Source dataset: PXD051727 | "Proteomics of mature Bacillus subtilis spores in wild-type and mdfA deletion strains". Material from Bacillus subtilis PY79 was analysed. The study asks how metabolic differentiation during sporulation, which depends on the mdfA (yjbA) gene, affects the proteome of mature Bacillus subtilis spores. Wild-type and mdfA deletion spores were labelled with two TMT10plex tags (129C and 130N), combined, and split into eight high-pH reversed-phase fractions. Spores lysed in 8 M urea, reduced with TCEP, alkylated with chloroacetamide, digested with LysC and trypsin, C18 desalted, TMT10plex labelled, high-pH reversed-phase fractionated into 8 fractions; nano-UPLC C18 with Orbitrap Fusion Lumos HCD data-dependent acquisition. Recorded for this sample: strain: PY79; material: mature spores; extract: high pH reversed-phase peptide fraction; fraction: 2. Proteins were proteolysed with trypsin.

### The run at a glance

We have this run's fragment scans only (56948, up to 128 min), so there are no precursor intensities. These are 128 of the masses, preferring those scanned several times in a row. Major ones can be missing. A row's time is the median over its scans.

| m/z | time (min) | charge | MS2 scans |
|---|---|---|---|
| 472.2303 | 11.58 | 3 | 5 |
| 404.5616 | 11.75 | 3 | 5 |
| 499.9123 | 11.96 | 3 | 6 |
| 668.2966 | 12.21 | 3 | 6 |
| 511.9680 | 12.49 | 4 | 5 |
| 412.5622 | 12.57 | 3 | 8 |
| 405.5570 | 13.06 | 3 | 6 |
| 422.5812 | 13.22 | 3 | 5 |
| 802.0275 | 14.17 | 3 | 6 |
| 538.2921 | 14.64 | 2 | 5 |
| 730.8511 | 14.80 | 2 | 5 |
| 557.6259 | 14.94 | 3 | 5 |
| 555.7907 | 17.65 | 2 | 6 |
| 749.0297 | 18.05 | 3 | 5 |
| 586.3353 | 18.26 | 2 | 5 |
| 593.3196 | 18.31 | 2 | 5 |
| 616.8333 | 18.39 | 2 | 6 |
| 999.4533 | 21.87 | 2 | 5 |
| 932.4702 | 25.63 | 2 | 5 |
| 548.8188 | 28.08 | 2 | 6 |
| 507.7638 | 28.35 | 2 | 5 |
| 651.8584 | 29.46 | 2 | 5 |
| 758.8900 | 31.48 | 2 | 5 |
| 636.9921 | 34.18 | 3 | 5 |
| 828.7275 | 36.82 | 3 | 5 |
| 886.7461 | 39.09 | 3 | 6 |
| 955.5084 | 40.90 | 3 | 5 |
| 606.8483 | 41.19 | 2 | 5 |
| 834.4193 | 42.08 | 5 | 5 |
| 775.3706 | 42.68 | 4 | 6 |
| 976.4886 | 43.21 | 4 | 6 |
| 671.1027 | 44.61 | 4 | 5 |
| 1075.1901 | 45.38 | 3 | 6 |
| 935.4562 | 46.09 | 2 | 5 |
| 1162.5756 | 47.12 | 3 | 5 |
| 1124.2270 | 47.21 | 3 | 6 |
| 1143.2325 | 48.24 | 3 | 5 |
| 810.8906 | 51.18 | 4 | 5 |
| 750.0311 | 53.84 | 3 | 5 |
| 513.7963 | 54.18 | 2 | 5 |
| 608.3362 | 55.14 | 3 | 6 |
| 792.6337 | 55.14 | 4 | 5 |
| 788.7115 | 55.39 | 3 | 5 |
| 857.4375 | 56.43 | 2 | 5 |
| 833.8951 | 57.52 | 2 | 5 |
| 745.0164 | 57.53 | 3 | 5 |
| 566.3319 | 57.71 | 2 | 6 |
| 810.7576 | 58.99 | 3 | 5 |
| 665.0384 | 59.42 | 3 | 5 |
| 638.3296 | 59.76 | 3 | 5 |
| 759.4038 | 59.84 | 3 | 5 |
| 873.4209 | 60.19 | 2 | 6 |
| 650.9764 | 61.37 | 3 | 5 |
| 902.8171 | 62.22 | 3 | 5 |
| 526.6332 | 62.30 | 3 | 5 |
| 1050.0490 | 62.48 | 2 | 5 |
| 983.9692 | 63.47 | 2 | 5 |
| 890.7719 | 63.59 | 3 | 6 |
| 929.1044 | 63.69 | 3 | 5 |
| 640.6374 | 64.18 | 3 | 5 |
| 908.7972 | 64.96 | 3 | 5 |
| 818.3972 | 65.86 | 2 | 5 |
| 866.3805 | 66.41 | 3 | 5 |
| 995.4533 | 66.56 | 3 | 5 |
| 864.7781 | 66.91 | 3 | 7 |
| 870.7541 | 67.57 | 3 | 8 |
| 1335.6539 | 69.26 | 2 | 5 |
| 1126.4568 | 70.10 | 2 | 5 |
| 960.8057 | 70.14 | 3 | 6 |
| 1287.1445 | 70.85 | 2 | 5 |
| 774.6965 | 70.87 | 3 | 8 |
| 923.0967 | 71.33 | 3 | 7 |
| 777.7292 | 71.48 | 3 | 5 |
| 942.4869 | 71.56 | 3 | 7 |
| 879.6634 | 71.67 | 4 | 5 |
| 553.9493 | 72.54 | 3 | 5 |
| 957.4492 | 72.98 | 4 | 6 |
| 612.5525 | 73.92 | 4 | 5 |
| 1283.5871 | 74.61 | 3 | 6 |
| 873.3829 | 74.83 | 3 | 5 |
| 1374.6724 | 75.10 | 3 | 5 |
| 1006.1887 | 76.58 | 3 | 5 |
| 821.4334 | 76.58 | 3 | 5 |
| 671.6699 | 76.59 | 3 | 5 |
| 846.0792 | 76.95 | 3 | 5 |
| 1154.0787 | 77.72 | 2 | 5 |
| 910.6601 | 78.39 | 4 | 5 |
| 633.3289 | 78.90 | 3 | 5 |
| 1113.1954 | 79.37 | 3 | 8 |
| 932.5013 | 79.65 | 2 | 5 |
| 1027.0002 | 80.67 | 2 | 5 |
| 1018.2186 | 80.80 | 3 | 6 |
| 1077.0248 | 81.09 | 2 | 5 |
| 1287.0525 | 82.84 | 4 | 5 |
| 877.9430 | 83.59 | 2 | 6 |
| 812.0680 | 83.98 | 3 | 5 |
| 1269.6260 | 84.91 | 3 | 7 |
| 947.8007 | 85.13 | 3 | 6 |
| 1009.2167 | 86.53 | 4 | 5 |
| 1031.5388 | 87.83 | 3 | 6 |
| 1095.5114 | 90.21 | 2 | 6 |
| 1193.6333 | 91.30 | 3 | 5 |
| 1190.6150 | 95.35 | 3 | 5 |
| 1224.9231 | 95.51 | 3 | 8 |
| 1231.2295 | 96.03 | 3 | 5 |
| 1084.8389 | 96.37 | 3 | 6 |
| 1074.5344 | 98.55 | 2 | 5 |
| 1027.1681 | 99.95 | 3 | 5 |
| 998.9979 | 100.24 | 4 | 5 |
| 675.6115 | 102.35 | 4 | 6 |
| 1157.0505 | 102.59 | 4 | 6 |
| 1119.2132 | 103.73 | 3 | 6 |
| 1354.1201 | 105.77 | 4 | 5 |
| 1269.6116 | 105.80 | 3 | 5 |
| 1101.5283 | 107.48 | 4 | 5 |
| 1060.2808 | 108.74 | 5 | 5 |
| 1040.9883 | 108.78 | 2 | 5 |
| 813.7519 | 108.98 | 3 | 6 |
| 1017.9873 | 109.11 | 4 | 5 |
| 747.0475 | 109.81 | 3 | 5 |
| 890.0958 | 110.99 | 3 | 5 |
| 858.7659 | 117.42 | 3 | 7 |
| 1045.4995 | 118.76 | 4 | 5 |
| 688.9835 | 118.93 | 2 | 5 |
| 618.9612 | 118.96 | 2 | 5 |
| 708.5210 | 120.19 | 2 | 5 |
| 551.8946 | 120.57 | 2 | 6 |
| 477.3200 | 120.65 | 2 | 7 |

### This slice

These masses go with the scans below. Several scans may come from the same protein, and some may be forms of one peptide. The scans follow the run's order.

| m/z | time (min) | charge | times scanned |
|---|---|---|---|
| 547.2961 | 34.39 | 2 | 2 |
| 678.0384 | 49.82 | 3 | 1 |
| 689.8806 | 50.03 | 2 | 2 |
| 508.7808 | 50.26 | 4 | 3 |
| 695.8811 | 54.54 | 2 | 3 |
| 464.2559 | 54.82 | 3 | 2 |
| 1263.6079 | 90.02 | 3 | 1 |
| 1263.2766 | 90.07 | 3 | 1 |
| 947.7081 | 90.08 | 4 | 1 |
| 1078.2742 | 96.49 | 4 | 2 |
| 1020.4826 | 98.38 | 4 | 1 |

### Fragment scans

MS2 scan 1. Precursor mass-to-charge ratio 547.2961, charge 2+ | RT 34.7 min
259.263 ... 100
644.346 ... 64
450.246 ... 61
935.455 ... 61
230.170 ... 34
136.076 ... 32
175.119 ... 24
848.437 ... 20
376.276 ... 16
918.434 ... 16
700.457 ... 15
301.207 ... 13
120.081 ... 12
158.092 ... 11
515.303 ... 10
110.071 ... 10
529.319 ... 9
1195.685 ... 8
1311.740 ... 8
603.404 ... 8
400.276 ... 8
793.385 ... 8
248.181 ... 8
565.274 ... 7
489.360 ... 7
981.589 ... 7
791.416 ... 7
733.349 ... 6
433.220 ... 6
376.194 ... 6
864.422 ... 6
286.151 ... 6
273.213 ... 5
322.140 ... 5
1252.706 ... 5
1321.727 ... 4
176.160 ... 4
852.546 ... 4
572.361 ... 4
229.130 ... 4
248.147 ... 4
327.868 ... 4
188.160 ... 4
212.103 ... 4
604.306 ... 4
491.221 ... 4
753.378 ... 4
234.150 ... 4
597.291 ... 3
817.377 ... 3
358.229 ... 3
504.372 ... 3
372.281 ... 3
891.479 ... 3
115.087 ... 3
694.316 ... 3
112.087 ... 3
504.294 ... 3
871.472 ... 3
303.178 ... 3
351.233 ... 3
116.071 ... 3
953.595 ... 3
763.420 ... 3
Labelled peaks: 175.119 y1, 303.178 y3, 450.246 y4, 565.274 y5, 694.316 y6, 793.385 y7, 301.207 b1, 400.276 b2, 529.319 b3, 644.346 b4, 791.416 b5, 848.437 b6, 158.092 y1-NH3, 229.130 y2-NH3, 286.151 y3-NH3, 433.220 y4-NH3, 273.213 a1, 372.281 a2, 763.420 a5, 112.087 imm(R-NH3), 120.081 imm(F), 230.170 cleaved tag
Peptide: (+229.16)-AVEDFGAR
Estimated confidence: 99%
Other candidates: none
Protein: Leucine dehydrogenase (yqiT, P54531)

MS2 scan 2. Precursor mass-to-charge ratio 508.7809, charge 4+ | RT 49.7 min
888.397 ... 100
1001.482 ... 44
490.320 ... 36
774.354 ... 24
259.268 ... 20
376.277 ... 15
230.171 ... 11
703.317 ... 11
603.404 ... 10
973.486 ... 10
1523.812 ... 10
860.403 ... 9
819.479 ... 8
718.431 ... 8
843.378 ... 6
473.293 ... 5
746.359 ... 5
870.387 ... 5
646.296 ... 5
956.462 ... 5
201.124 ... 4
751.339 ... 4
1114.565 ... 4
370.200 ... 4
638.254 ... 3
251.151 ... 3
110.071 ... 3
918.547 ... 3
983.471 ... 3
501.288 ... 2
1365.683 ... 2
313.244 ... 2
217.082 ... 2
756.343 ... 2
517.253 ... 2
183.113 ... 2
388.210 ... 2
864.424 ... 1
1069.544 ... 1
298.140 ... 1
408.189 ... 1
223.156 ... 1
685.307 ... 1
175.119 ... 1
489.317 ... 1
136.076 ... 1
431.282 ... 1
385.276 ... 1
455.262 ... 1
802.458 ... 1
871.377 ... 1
Labelled peaks: 376.277 y1, 490.320 y2, 603.404 y3, 718.431 y4, 819.479 y5, 918.547 y6, 251.151 b2, 388.210 b3, 517.253 b4, 646.296 b5, 703.317 b6, 774.354 b7, 888.397 b8, 1001.482 b9, 1114.565 b10, 473.293 y2-NH3, 802.458 y5-NH3, 370.200 b3-H2O, 685.307 b6-H2O, 756.343 b7-H2O, 870.387 b8-H2O, 871.377 b8-NH3, 983.471 b9-H2O, 223.156 a2, 746.359 a7, 860.403 a8, 973.486 a9, 183.113 internal VT-H2O, 201.124 internal VT, 217.082 internal TD, 110.071 imm(H), 230.171 cleaved tag
Peptide: HLHEEGANLIVTDINK(+229.16)
Estimated confidence: 99%
Other candidates: none
Protein: Leucine dehydrogenase (yqiT, P54531)

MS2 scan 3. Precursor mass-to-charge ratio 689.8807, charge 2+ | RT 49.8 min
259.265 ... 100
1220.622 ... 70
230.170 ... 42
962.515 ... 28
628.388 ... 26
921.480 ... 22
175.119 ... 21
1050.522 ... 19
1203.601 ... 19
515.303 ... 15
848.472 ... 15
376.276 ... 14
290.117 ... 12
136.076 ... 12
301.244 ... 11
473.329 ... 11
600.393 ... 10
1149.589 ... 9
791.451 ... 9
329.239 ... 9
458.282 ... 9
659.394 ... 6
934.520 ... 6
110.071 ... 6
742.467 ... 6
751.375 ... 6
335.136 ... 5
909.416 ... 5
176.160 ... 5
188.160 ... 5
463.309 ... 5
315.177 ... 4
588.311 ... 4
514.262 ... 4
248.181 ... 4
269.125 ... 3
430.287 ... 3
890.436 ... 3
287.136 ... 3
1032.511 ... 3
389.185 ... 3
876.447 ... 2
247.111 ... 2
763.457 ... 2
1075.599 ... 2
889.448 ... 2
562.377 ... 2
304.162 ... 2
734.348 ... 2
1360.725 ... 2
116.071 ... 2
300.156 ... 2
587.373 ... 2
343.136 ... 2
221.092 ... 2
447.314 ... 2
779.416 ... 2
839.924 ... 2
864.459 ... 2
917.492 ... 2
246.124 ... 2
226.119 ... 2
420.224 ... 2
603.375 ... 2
Labelled peaks: 175.119 y1, 304.162 y2, 588.311 y5, 751.375 y6, 864.459 y7, 921.480 y8, 1050.522 y9, 329.239 b1, 458.282 b2, 515.303 b3, 628.388 b4, 791.451 b5, 848.472 b6, 962.515 b7, 1075.599 b8, 287.136 y2-NH3, 514.262 y4-NH3, 734.348 y6-NH3, 1032.511 y9-H2O, 301.244 a1, 430.287 a2, 600.393 a4, 763.457 a5, 934.520 a7, 300.156 internal EGI, 335.136 internal YGN, 136.076 imm(Y), 230.170 cleaved tag
Peptide: (+229.16)-VEGIYGNIER
Estimated confidence: 99%
Other candidates: none
Protein: Leucine dehydrogenase (yqiT, P54531)

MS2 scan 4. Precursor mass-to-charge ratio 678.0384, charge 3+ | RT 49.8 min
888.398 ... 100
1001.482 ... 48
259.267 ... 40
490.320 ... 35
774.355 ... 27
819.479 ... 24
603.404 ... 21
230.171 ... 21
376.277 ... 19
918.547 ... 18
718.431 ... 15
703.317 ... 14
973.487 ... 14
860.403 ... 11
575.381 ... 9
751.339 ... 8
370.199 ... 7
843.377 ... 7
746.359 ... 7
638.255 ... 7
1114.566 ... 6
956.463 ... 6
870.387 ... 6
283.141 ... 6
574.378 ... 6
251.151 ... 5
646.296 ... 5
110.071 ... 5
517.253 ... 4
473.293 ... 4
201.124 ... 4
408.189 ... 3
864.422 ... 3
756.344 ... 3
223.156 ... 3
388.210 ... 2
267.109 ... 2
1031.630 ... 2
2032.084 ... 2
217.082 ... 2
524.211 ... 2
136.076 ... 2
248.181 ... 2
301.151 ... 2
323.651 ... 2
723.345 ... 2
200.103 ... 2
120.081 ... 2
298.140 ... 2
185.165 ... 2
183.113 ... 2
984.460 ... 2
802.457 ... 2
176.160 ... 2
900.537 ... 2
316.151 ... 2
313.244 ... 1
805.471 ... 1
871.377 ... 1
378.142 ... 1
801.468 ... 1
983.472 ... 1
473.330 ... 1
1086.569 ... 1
The same neutral mass as scan 2, at another charge and at about the same time. Shared peaks include that scan's b9, b10, y1, y2, y3, y4, y5 and y6.
Labelled peaks: 376.277 y1, 490.320 y2, 603.404 y3, 718.431 y4, 819.479 y5, 918.547 y6, 1031.630 y7, 251.151 b2, 388.210 b3, 517.253 b4, 646.296 b5, 323.651 b5^2+, 703.317 b6, 774.355 b7, 888.398 b8, 1001.482 b9, 1114.566 b10, 473.293 y2-NH3, 801.468 y5-H2O, 802.457 y5-NH3, 900.537 y6-H2O, 370.199 b3-H2O, 756.344 b7-H2O, 870.387 b8-H2O, 871.377 b8-NH3, 983.472 b9-H2O, 984.460 b9-NH3, 223.156 a2, 746.359 a7, 860.403 a8, 973.487 a9, 1086.569 a10, 183.113 internal VT-H2O, 201.124 internal VT, 217.082 internal TD, 267.109 internal HE, 298.140 internal VTD-H2O, 316.151 internal VTD, 110.071 imm(H), 230.171 cleaved tag
Peptide: HLHEEGANLIVTDINK(+229.16)
Estimated confidence: 99%
Other candidates: none
Protein: Leucine dehydrogenase (yqiT, P54531)

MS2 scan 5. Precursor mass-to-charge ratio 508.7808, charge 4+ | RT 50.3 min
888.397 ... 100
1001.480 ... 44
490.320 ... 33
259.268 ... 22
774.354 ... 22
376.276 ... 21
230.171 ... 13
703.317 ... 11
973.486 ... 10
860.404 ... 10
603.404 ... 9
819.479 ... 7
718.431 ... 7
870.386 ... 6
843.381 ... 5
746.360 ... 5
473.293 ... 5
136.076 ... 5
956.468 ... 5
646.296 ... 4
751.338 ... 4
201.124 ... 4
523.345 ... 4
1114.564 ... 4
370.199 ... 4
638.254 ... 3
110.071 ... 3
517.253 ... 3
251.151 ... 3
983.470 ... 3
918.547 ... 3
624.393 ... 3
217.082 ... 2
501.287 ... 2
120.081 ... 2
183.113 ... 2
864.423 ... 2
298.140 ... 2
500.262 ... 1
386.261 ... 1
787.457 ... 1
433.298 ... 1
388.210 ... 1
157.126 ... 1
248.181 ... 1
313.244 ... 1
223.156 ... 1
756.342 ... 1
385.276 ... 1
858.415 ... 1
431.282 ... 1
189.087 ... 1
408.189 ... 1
Same precursor as scan 2. Shared peaks include that scan's b9, b10, y1, y2, y3, y4, y5 and y6.
Labelled peaks: 376.276 y1, 490.320 y2, 603.404 y3, 718.431 y4, 819.479 y5, 918.547 y6, 251.151 b2, 388.210 b3, 517.253 b4, 646.296 b5, 703.317 b6, 774.354 b7, 888.397 b8, 1001.480 b9, 1114.564 b10, 473.293 y2-NH3, 370.199 b3-H2O, 756.342 b7-H2O, 870.386 b8-H2O, 983.470 b9-H2O, 223.156 a2, 746.360 a7, 860.404 a8, 973.486 a9, 183.113 internal VT-H2O, 189.087 internal TD-CO, 201.124 internal VT, 217.082 internal TD, 110.071 imm(H), 230.171 cleaved tag
Peptide: HLHEEGANLIVTDINK(+229.16)
Estimated confidence: 99%
Other candidates: none
Protein: Leucine dehydrogenase (yqiT, P54531)

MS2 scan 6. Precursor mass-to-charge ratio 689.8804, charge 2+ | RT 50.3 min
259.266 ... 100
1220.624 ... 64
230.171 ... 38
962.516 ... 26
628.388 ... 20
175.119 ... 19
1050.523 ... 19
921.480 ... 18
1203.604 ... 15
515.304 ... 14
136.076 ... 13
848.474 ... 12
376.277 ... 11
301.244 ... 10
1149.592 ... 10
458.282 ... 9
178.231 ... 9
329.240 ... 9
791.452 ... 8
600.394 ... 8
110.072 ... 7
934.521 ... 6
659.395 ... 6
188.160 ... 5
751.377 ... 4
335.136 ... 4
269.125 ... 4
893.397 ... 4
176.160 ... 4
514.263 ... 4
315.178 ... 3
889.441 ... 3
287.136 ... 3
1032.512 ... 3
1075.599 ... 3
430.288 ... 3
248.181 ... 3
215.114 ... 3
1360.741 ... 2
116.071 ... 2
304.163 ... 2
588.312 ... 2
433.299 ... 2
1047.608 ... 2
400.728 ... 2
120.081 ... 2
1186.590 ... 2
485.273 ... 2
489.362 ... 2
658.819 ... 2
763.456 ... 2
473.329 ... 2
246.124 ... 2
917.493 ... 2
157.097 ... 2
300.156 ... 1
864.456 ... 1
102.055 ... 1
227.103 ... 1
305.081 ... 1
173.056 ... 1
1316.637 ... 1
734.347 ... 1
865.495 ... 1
Same precursor as scan 3. Recurring here: that scan's b8, y1, y2, y5, y6, y7, y8 and y9.
Labelled peaks: 175.119 y1, 304.163 y2, 588.312 y5, 751.377 y6, 864.456 y7, 921.480 y8, 1050.523 y9, 329.240 b1, 458.282 b2, 515.304 b3, 628.388 b4, 791.452 b5, 848.474 b6, 962.516 b7, 1075.599 b8, 287.136 y2-NH3, 514.263 y4-NH3, 734.347 y6-NH3, 1032.512 y9-H2O, 301.244 a1, 430.288 a2, 600.394 a4, 763.456 a5, 934.521 a7, 1047.608 a8, 300.156 internal EGI, 335.136 internal YGN, 102.055 imm(E), 136.076 imm(Y), 230.171 cleaved tag
Peptide: (+229.16)-VEGIYGNIER
Estimated confidence: 99%
Other candidates: none
Protein: Leucine dehydrogenase (yqiT, P54531)

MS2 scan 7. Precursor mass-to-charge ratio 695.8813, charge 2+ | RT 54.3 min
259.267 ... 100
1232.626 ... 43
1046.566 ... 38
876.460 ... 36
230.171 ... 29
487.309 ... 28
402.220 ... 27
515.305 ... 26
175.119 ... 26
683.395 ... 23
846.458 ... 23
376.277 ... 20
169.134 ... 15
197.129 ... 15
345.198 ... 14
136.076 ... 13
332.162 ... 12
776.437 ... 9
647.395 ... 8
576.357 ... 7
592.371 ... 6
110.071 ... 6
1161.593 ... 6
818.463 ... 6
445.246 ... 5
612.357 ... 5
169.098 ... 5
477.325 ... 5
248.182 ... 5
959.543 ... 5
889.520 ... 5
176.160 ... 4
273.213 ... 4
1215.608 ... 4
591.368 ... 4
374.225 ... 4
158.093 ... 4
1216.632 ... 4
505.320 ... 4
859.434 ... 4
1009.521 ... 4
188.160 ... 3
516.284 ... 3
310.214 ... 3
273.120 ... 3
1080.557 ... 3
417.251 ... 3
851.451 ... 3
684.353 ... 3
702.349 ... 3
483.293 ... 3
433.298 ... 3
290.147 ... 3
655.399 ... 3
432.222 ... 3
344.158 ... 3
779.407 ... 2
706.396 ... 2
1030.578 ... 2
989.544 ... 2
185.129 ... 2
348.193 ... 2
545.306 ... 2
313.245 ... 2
Labelled peaks: 175.119 y1, 290.147 y2, 432.222 y4, 545.306 y5, 779.407 y7, 876.460 y8, 989.544 y9, 1046.566 y10, 345.198 b1, 402.220 b2, 515.305 b3, 612.357 b4, 683.395 b5, 846.458 b6, 959.543 b7, 1030.578 b8, 158.093 y1-NH3, 273.120 y2-NH3, 344.158 y3-NH3, 859.434 y8-NH3, 374.225 a2, 487.309 a3, 655.399 a5, 818.463 a6, 169.098 internal PA, 185.129 internal LA, 332.162 internal PAY, 348.193 internal AYL, 445.246 internal IPAY, 516.284 internal PAYLA, 136.076 imm(Y), 230.171 cleaved tag
Peptide: (+229.16)-DGIPAYLAADR
Estimated confidence: 99%
Other candidates: none
Protein: Leucine dehydrogenase (yqiT, P54531)

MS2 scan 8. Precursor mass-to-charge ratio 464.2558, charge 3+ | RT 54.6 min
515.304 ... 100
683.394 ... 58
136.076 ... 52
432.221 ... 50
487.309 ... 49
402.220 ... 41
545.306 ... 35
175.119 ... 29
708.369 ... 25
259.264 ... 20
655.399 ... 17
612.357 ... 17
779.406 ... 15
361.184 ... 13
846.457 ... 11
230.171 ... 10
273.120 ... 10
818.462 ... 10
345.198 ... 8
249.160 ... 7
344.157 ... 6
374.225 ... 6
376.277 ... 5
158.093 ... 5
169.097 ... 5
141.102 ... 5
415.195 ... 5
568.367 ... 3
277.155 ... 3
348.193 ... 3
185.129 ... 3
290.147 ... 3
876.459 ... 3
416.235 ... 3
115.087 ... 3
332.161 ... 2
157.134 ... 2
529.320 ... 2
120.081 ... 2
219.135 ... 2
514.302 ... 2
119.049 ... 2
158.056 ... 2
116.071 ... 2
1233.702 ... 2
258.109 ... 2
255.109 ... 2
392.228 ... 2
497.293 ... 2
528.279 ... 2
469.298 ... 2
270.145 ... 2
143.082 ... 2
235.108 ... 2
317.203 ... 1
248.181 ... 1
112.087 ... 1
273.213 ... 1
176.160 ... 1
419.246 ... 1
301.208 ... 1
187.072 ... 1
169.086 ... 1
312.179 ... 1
The same neutral mass as scan 7, at another charge and at about the same time. Recurring here: that scan's b5, b6, y1, y2, y4, y5, y7 and y8.
Labelled peaks: 175.119 y1, 290.147 y2, 361.184 y3, 432.221 y4, 545.306 y5, 708.369 y6, 779.406 y7, 876.459 y8, 345.198 b1, 402.220 b2, 515.304 b3, 612.357 b4, 683.394 b5, 846.457 b6, 158.093 y1-NH3, 273.120 y2-NH3, 344.157 y3-NH3, 415.195 y4-NH3, 528.279 y5-NH3, 497.293 b3-H2O, 317.203 a1, 374.225 a2, 487.309 a3, 655.399 a5, 818.462 a6, 115.087 internal AA-CO, 141.102 internal PA-CO, 143.082 internal AA, 157.134 internal LA-CO, 169.097 internal PA, 185.129 internal LA, 187.072 internal AD, 235.108 internal AY, 249.160 internal YL-CO, 258.109 internal AAD, 277.155 internal YL, 332.161 internal PAY, 348.193 internal AYL, 112.087 imm(R-NH3), 136.076 imm(Y), 230.171 cleaved tag
Peptide: (+229.16)-DGIPAYLAADR
Estimated confidence: 99%
Other candidates: none
Protein: Leucine dehydrogenase (yqiT, P54531)

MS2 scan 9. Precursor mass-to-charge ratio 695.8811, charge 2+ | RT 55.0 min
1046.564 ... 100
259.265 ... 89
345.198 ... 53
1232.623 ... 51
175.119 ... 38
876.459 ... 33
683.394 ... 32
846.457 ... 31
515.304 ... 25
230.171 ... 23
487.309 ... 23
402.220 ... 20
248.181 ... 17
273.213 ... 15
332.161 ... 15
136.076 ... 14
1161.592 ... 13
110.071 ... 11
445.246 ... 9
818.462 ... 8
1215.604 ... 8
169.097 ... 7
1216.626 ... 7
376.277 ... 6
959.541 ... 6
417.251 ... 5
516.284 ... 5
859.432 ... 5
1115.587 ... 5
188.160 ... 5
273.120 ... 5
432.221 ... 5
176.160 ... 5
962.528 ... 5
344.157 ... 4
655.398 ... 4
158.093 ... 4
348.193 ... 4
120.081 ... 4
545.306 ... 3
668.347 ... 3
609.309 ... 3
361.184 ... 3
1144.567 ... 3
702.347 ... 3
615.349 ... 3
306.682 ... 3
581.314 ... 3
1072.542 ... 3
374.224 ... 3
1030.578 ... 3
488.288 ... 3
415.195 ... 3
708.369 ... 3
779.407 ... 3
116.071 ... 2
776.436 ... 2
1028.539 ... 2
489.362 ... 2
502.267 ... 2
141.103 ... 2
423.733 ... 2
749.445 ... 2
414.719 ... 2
Same precursor as scan 7. The peaks in common include that scan's b7, b8, y1, y4, y5, y7, y8 and y10.
Labelled peaks: 175.119 y1, 361.184 y3, 432.221 y4, 545.306 y5, 708.369 y6, 779.407 y7, 876.459 y8, 1046.564 y10, 345.198 b1, 402.220 b2, 515.304 b3, 683.394 b5, 846.457 b6, 959.541 b7, 1030.578 b8, 158.093 y1-NH3, 273.120 y2-NH3, 344.157 y3-NH3, 415.195 y4-NH3, 859.432 y8-NH3, 374.224 a2, 487.309 a3, 655.398 a5, 818.462 a6, 141.103 internal PA-CO, 169.097 internal PA, 332.161 internal PAY, 348.193 internal AYL, 445.246 internal IPAY, 516.284 internal PAYLA, 136.076 imm(Y), 230.171 cleaved tag
Peptide: (+229.16)-DGIPAYLAADR
Estimated confidence: 99%
Other candidates: none
Protein: Leucine dehydrogenase (yqiT, P54531)

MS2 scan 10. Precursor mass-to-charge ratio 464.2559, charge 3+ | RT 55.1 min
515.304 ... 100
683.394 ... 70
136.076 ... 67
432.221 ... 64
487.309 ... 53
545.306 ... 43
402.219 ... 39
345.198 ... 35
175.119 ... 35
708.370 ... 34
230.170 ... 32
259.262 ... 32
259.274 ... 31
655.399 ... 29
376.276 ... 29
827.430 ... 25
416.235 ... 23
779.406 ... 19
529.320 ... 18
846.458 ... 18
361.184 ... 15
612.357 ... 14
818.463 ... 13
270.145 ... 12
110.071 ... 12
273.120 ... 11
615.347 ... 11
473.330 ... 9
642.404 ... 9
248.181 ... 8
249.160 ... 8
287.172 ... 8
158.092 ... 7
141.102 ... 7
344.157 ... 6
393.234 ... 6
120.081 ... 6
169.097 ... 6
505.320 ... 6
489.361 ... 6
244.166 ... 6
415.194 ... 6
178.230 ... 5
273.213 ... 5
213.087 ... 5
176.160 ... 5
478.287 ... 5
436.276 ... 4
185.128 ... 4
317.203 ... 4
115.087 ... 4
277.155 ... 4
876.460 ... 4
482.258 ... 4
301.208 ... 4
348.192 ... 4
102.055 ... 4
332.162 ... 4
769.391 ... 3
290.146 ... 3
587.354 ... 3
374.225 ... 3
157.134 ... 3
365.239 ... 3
Same precursor as scan 8. The peaks in common include scan 8's y1, y2, y3, y4, y5, y6, y7 and y8.
Labelled peaks: 175.119 y1, 290.146 y2, 361.184 y3, 432.221 y4, 545.306 y5, 708.370 y6, 779.406 y7, 876.460 y8, 345.198 b1, 402.219 b2, 515.304 b3, 612.357 b4, 683.394 b5, 846.458 b6, 158.092 y1-NH3, 273.120 y2-NH3, 344.157 y3-NH3, 415.194 y4-NH3, 317.203 a1, 374.225 a2, 487.309 a3, 655.399 a5, 818.463 a6, 141.102 internal PA-CO, 157.134 internal LA-CO, 169.097 internal PA, 185.128 internal LA, 249.160 internal YL-CO, 277.155 internal YL, 332.162 internal PAY, 348.192 internal AYL, 136.076 imm(Y), 230.170 cleaved tag
Peptide: (+229.16)-DGIPAYLAADR
Estimated confidence: 99%
Other candidates: none
Protein: Leucine dehydrogenase (yqiT, P54531)

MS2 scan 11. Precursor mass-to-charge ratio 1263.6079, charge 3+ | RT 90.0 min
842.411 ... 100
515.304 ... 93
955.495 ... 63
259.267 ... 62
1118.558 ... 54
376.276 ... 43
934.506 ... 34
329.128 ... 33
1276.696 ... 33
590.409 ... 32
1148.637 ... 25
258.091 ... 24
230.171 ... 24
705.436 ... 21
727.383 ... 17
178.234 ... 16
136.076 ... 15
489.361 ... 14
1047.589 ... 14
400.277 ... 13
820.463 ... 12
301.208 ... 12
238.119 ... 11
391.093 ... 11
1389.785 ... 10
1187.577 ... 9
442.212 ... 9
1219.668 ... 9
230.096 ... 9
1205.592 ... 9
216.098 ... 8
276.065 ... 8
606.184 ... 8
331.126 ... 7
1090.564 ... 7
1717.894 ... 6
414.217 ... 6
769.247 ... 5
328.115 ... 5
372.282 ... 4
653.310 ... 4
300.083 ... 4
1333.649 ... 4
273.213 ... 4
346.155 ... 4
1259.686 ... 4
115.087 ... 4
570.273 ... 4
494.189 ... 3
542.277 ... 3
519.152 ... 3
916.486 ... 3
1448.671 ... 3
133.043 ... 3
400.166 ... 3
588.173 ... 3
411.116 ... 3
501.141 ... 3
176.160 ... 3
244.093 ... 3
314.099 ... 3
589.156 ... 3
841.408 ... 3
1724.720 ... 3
Labelled peaks: 376.276 y1, 489.361 y2, 590.409 y3, 705.436 y4, 820.463 y5, 934.506 y6, 1047.589 y7, 1148.637 y8, 1219.668 y9, 1276.696 y10, 1389.785 y11, 1717.894 y14, 1090.564 y18^2+, 301.208 b1, 400.277 b2, 515.304 b3, 727.383 b5, 842.411 b6, 955.495 b7, 1118.558 b8, 1205.592 b9, 1333.649 b10, 1448.671 b11, 1187.577 b9-H2O, 273.213 a1, 372.282 a2, 216.098 internal SQ, 230.096 internal PC(+57.02)-CO, 244.093 internal QD, 258.091 internal PC(+57.02), 276.065 internal DC(+57.02), 328.115 internal DPD, 329.128 internal APC(+57.02), 331.126 internal SQD, 391.093 internal DC(+57.02)D, 400.166 internal APC(+57.02)A, 442.212 internal PC(+57.02)AL, 494.189 internal YSQD, 519.152 internal QDC(+57.02)D, 570.273 internal PC(+57.02)ALGA, 133.043 imm(C(cam)), 136.076 imm(Y), 230.171 cleaved tag
Peptide: (+229.16)-AVDPDDIYSQDC(+57.02)DIYAPC(+57.02)ALGATINDDTIK(+229.16) via the M+1 peak
Estimated confidence: 99%
Other candidates: none
Protein: Leucine dehydrogenase (yqiT, P54531)

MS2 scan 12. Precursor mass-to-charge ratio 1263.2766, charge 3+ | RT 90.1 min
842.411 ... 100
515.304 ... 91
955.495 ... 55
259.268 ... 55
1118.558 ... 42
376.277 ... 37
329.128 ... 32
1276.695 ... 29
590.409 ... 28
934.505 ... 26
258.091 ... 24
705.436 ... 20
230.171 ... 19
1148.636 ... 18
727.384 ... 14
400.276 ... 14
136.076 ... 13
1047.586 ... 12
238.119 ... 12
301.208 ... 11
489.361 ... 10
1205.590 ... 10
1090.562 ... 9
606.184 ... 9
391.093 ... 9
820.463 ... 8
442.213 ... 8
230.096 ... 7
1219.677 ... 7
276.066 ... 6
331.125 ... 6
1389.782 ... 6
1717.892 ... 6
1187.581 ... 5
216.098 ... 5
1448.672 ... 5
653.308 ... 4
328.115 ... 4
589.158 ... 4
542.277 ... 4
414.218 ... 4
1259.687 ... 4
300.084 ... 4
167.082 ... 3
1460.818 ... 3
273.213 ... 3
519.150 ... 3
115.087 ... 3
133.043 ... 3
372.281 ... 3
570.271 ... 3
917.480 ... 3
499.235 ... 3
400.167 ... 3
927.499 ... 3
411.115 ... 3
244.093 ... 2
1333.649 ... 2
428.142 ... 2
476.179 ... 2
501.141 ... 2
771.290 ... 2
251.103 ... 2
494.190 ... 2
Labelled peaks: 376.277 y1, 489.361 y2, 590.409 y3, 705.436 y4, 820.463 y5, 934.505 y6, 1047.586 y7, 1148.636 y8, 1219.677 y9, 1276.695 y10, 1389.782 y11, 1460.818 y12, 1717.892 y14, 1090.562 y18^2+, 301.208 b1, 400.276 b2, 515.304 b3, 727.384 b5, 842.411 b6, 955.495 b7, 1118.558 b8, 1205.590 b9, 1333.649 b10, 1448.672 b11, 917.480 y6-NH3, 1187.581 b9-H2O, 273.213 a1, 372.281 a2, 927.499 a7, 216.098 internal SQ, 230.096 internal PC(+57.02)-CO, 244.093 internal QD, 251.103 internal YS, 258.091 internal PC(+57.02), 276.066 internal DC(+57.02), 328.115 internal DPD, 329.128 internal APC(+57.02), 331.125 internal SQD, 391.093 internal DC(+57.02)D, 400.167 internal APC(+57.02)A, 442.213 internal PC(+57.02)AL, 494.190 internal YSQD, 499.235 internal PC(+57.02)ALG, 519.150 internal QDC(+57.02)D, 570.271 internal PC(+57.02)ALGA, 133.043 imm(C(cam)), 136.076 imm(Y), 230.171 cleaved tag
Peptide: (+229.16)-AVDPDDIYSQDC(+57.02)DIYAPC(+57.02)ALGATINDDTIK(+229.16)
Estimated confidence: 99%
Other candidates: none
Protein: Leucine dehydrogenase (yqiT, P54531)

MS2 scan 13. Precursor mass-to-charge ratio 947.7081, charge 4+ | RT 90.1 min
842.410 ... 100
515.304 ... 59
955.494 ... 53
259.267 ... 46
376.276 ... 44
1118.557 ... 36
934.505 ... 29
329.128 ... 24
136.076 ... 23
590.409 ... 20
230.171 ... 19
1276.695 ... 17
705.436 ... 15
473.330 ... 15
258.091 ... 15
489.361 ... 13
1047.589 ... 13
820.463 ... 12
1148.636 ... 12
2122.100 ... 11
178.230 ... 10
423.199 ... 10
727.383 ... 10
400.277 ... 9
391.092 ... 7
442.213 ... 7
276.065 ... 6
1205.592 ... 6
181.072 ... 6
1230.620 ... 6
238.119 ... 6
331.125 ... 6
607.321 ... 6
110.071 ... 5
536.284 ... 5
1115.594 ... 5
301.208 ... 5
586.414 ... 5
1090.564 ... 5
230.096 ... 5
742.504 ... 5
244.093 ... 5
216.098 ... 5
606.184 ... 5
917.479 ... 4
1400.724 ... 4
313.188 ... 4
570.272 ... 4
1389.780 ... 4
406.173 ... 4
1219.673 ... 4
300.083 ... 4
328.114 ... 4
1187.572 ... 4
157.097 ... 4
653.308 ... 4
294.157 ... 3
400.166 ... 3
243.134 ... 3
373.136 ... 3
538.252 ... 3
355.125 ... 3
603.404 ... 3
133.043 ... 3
Same neutral mass as scan 12, at another charge and at about the same time. The peaks in common include that scan's y5, y6, y7, y8, y9, y10, y11 and y18^2+.
Labelled peaks: 376.276 y1, 489.361 y2, 590.409 y3, 705.436 y4, 820.463 y5, 934.505 y6, 1047.589 y7, 1148.636 y8, 1219.673 y9, 1276.695 y10, 1389.780 y11, 1090.564 y18^2+, 301.208 b1, 400.277 b2, 515.304 b3, 727.383 b5, 842.410 b6, 955.494 b7, 1118.557 b8, 1205.592 b9, 917.479 y6-NH3, 1187.572 b9-H2O, 216.098 internal SQ, 230.096 internal PC(+57.02)-CO, 244.093 internal QD, 258.091 internal PC(+57.02), 276.065 internal DC(+57.02), 313.188 internal ALGA, 328.114 internal DPD, 329.128 internal APC(+57.02), 331.125 internal SQD, 391.092 internal DC(+57.02)D, 400.166 internal APC(+57.02)A, 442.213 internal PC(+57.02)AL, 570.272 internal PC(+57.02)ALGA, 133.043 imm(C(cam)), 136.076 imm(Y), 230.171 cleaved tag
Peptide: (+229.16)-AVDPDDIYSQDC(+57.02)DIYAPC(+57.02)ALGATINDDTIK(+229.16)
Estimated confidence: 99%
Other candidates: none
Protein: Leucine dehydrogenase (yqiT, P54531)

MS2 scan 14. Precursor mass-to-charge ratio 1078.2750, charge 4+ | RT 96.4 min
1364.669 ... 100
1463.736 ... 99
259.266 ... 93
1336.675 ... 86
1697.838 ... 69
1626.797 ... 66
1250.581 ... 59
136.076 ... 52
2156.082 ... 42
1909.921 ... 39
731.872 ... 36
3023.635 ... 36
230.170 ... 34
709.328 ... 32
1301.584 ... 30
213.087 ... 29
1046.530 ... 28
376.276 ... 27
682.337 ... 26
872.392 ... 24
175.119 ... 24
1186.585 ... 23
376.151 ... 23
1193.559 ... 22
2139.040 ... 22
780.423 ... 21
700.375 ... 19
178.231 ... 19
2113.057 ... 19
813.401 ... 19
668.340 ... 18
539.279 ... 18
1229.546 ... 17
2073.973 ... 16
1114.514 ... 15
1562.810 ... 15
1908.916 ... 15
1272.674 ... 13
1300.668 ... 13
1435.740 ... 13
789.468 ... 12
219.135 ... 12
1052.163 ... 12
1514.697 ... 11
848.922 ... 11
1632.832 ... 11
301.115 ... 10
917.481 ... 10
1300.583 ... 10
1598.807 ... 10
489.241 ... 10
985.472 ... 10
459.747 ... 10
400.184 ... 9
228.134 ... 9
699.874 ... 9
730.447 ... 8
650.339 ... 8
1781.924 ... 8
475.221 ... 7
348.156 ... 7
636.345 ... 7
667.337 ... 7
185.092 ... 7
Labelled peaks: 175.119 y1, 489.241 y4, 709.328 y6, 872.392 y7, 985.472 y8, 1114.514 y9, 1229.546 y10, 1300.583 y11, 2139.040 y20, 539.279 b3, 667.337 b4, 780.423 b5, 917.481 b6, 1046.530 b7, 1193.559 b8, 1250.581 b9, 682.337 b10^2+, 731.872 b11^2+, 813.401 b12^2+, 848.922 b13^2+, 1908.916 b15, 1186.585 b9-CH4SO, 1632.832 b13-CH4SO, 301.115 internal GDQ, 376.151 internal PDY, 400.184 internal NVAD, 475.221 internal PDYV, 136.076 imm(Y), 230.170 cleaved tag, 668.340 b4 isotope, 1301.584 y11 isotope, 1909.921 b15 isotope
Peptide: (+229.16)-HGDQIHEM(+15.99)GIVYAPDYVIN(+0.98)AGGVINVADELYGYNAER via the M+1 peak
Estimated confidence: 45%
Other candidates: (+229.16)-HGDQIHEM(+15.99)GIVYAPDYVINAGGVIN(+0.98)VADELYGYNAER via the M+1 peak - 40%
Protein: Leucine dehydrogenase (yqiT, P54531)

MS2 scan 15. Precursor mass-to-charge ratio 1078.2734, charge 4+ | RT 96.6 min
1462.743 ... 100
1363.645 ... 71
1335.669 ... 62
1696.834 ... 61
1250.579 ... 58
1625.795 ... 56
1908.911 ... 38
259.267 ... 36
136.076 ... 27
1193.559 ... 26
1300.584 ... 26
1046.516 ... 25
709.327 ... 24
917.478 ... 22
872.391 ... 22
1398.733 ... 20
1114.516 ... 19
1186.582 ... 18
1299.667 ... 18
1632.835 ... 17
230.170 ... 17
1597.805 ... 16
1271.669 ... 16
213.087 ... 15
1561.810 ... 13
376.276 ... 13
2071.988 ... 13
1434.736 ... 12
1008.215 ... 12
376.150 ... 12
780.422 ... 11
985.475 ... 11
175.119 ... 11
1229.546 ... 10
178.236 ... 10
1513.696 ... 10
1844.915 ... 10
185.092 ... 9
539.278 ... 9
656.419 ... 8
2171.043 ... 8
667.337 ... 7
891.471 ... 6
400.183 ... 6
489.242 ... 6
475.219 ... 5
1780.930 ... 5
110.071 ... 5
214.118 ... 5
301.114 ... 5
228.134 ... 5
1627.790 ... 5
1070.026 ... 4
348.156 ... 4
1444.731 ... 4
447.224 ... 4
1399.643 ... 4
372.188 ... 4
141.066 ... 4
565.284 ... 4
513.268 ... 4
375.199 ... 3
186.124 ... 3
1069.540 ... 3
Labelled peaks: 175.119 y1, 375.199 y3, 489.242 y4, 709.327 y6, 872.391 y7, 985.475 y8, 1114.516 y9, 1229.546 y10, 1300.584 y11, 1399.643 y12, 1513.696 y13, 1070.026 y20^2+, 539.278 b3, 667.337 b4, 780.422 b5, 917.478 b6, 1046.516 b7, 1193.559 b8, 1250.579 b9, 1462.743 b11, 1625.795 b12, 1696.834 b13, 1908.911 b15, 2071.988 b16, 2171.043 b17, 1186.582 b9-CH4SO, 1299.667 b10-CH4SO, 1398.733 b11-CH4SO, 1444.731 b11-H2O, 1632.835 b13-CH4SO, 1844.915 b15-CH4SO, 1434.736 a11, 1597.805 a12, 185.092 internal PD-CO, 186.124 internal NV-CO, 213.087 internal PD, 214.118 internal NV, 228.134 internal IN, 301.114 internal GDQ, 376.150 internal PDY, 400.183 internal NVAD, 475.219 internal PDYV, 110.071 imm(H), 136.076 imm(Y), 230.170 cleaved tag
Peptide: (+229.16)-HGDQIHEM(+15.99)GIVYAPDYVIN(+0.98)AGGVINVADELYGYNAER via the M+1 peak
Estimated confidence: 50%
Other candidates: (+229.16)-HGDQIHEM(+15.99)GIVYAPDYVINAGGVINVADELYGYNAER via the M+2 peak - 35%
Protein: Leucine dehydrogenase (yqiT, P54531)

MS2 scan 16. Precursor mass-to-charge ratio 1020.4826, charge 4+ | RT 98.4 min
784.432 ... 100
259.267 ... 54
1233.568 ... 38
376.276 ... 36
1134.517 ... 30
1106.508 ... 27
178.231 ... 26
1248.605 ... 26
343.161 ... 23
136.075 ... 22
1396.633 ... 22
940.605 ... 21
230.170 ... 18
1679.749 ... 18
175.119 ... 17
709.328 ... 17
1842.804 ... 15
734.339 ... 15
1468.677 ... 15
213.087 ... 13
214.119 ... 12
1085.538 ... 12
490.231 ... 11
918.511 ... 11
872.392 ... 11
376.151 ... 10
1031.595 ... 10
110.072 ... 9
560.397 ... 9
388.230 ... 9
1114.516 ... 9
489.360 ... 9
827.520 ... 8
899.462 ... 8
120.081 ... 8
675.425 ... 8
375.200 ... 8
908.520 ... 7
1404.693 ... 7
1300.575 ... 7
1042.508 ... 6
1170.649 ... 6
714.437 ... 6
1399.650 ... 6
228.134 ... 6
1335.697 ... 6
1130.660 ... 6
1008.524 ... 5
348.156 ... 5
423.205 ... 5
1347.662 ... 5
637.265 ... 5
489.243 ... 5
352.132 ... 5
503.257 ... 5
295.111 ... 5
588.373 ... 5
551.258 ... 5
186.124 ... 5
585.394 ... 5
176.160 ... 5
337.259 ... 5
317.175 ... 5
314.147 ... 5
Labelled peaks: 175.119 y1, 375.200 y3, 489.243 y4, 709.328 y6, 872.392 y7, 1114.516 y9, 1300.575 y11, 1399.650 y12, 551.258 b5, 1233.568 b11, 1396.633 b12, 734.339 b13^2+, 1679.749 b15, 1842.804 b16, 214.119 internal GGV, 376.151 internal PDY, 110.072 imm(H), 136.075 imm(Y)
Peptide: HGDQIHEM(+15.99)GIVYAPDYVINAGGVINVADELYGYNAER
Estimated confidence: 90%
Other candidates: none
Protein: Leucine dehydrogenase (yqiT, P54531)

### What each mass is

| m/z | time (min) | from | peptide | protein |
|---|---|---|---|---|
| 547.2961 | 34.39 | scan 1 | (+229.16)-AVEDFGAR | yqiT |
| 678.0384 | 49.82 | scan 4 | HLHEEGANLIVTDINK(+229.16) | yqiT |
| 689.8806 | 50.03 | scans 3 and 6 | (+229.16)-VEGIYGNIER | yqiT |
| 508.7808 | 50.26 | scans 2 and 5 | HLHEEGANLIVTDINK(+229.16) | yqiT |
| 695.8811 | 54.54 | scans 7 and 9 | (+229.16)-DGIPAYLAADR | yqiT |
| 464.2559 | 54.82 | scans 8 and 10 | (+229.16)-DGIPAYLAADR | yqiT |
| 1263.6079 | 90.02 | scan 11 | (+229.16)-AVDPDDIYSQDC(+57.02)DIYAPC(+57.02)ALGATINDDTIK(+229.16) via the M+1 peak | yqiT |
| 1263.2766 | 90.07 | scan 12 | (+229.16)-AVDPDDIYSQDC(+57.02)DIYAPC(+57.02)ALGATINDDTIK(+229.16) | yqiT |
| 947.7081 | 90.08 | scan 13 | (+229.16)-AVDPDDIYSQDC(+57.02)DIYAPC(+57.02)ALGATINDDTIK(+229.16) | yqiT |
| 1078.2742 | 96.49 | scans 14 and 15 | (+229.16)-HGDQIHEM(+15.99)GIVYAPDYVIN(+0.98)AGGVINVADELYGYNAER via the M+1 peak (uncertain) | yqiT |
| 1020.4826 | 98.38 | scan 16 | HGDQIHEM(+15.99)GIVYAPDYVINAGGVINVADELYGYNAER | yqiT |

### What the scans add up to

- Scans 1, 2, 3, 4, 5, 6, 7, 8, 9, 10, 11, 12, 13, 14, 15 and 16: 6 peptides of Leucine dehydrogenase (yqiT, P54531). These scans cover residues 191-206, 212-249, 269-305, 310-319 and 327-337 of its 364 residues.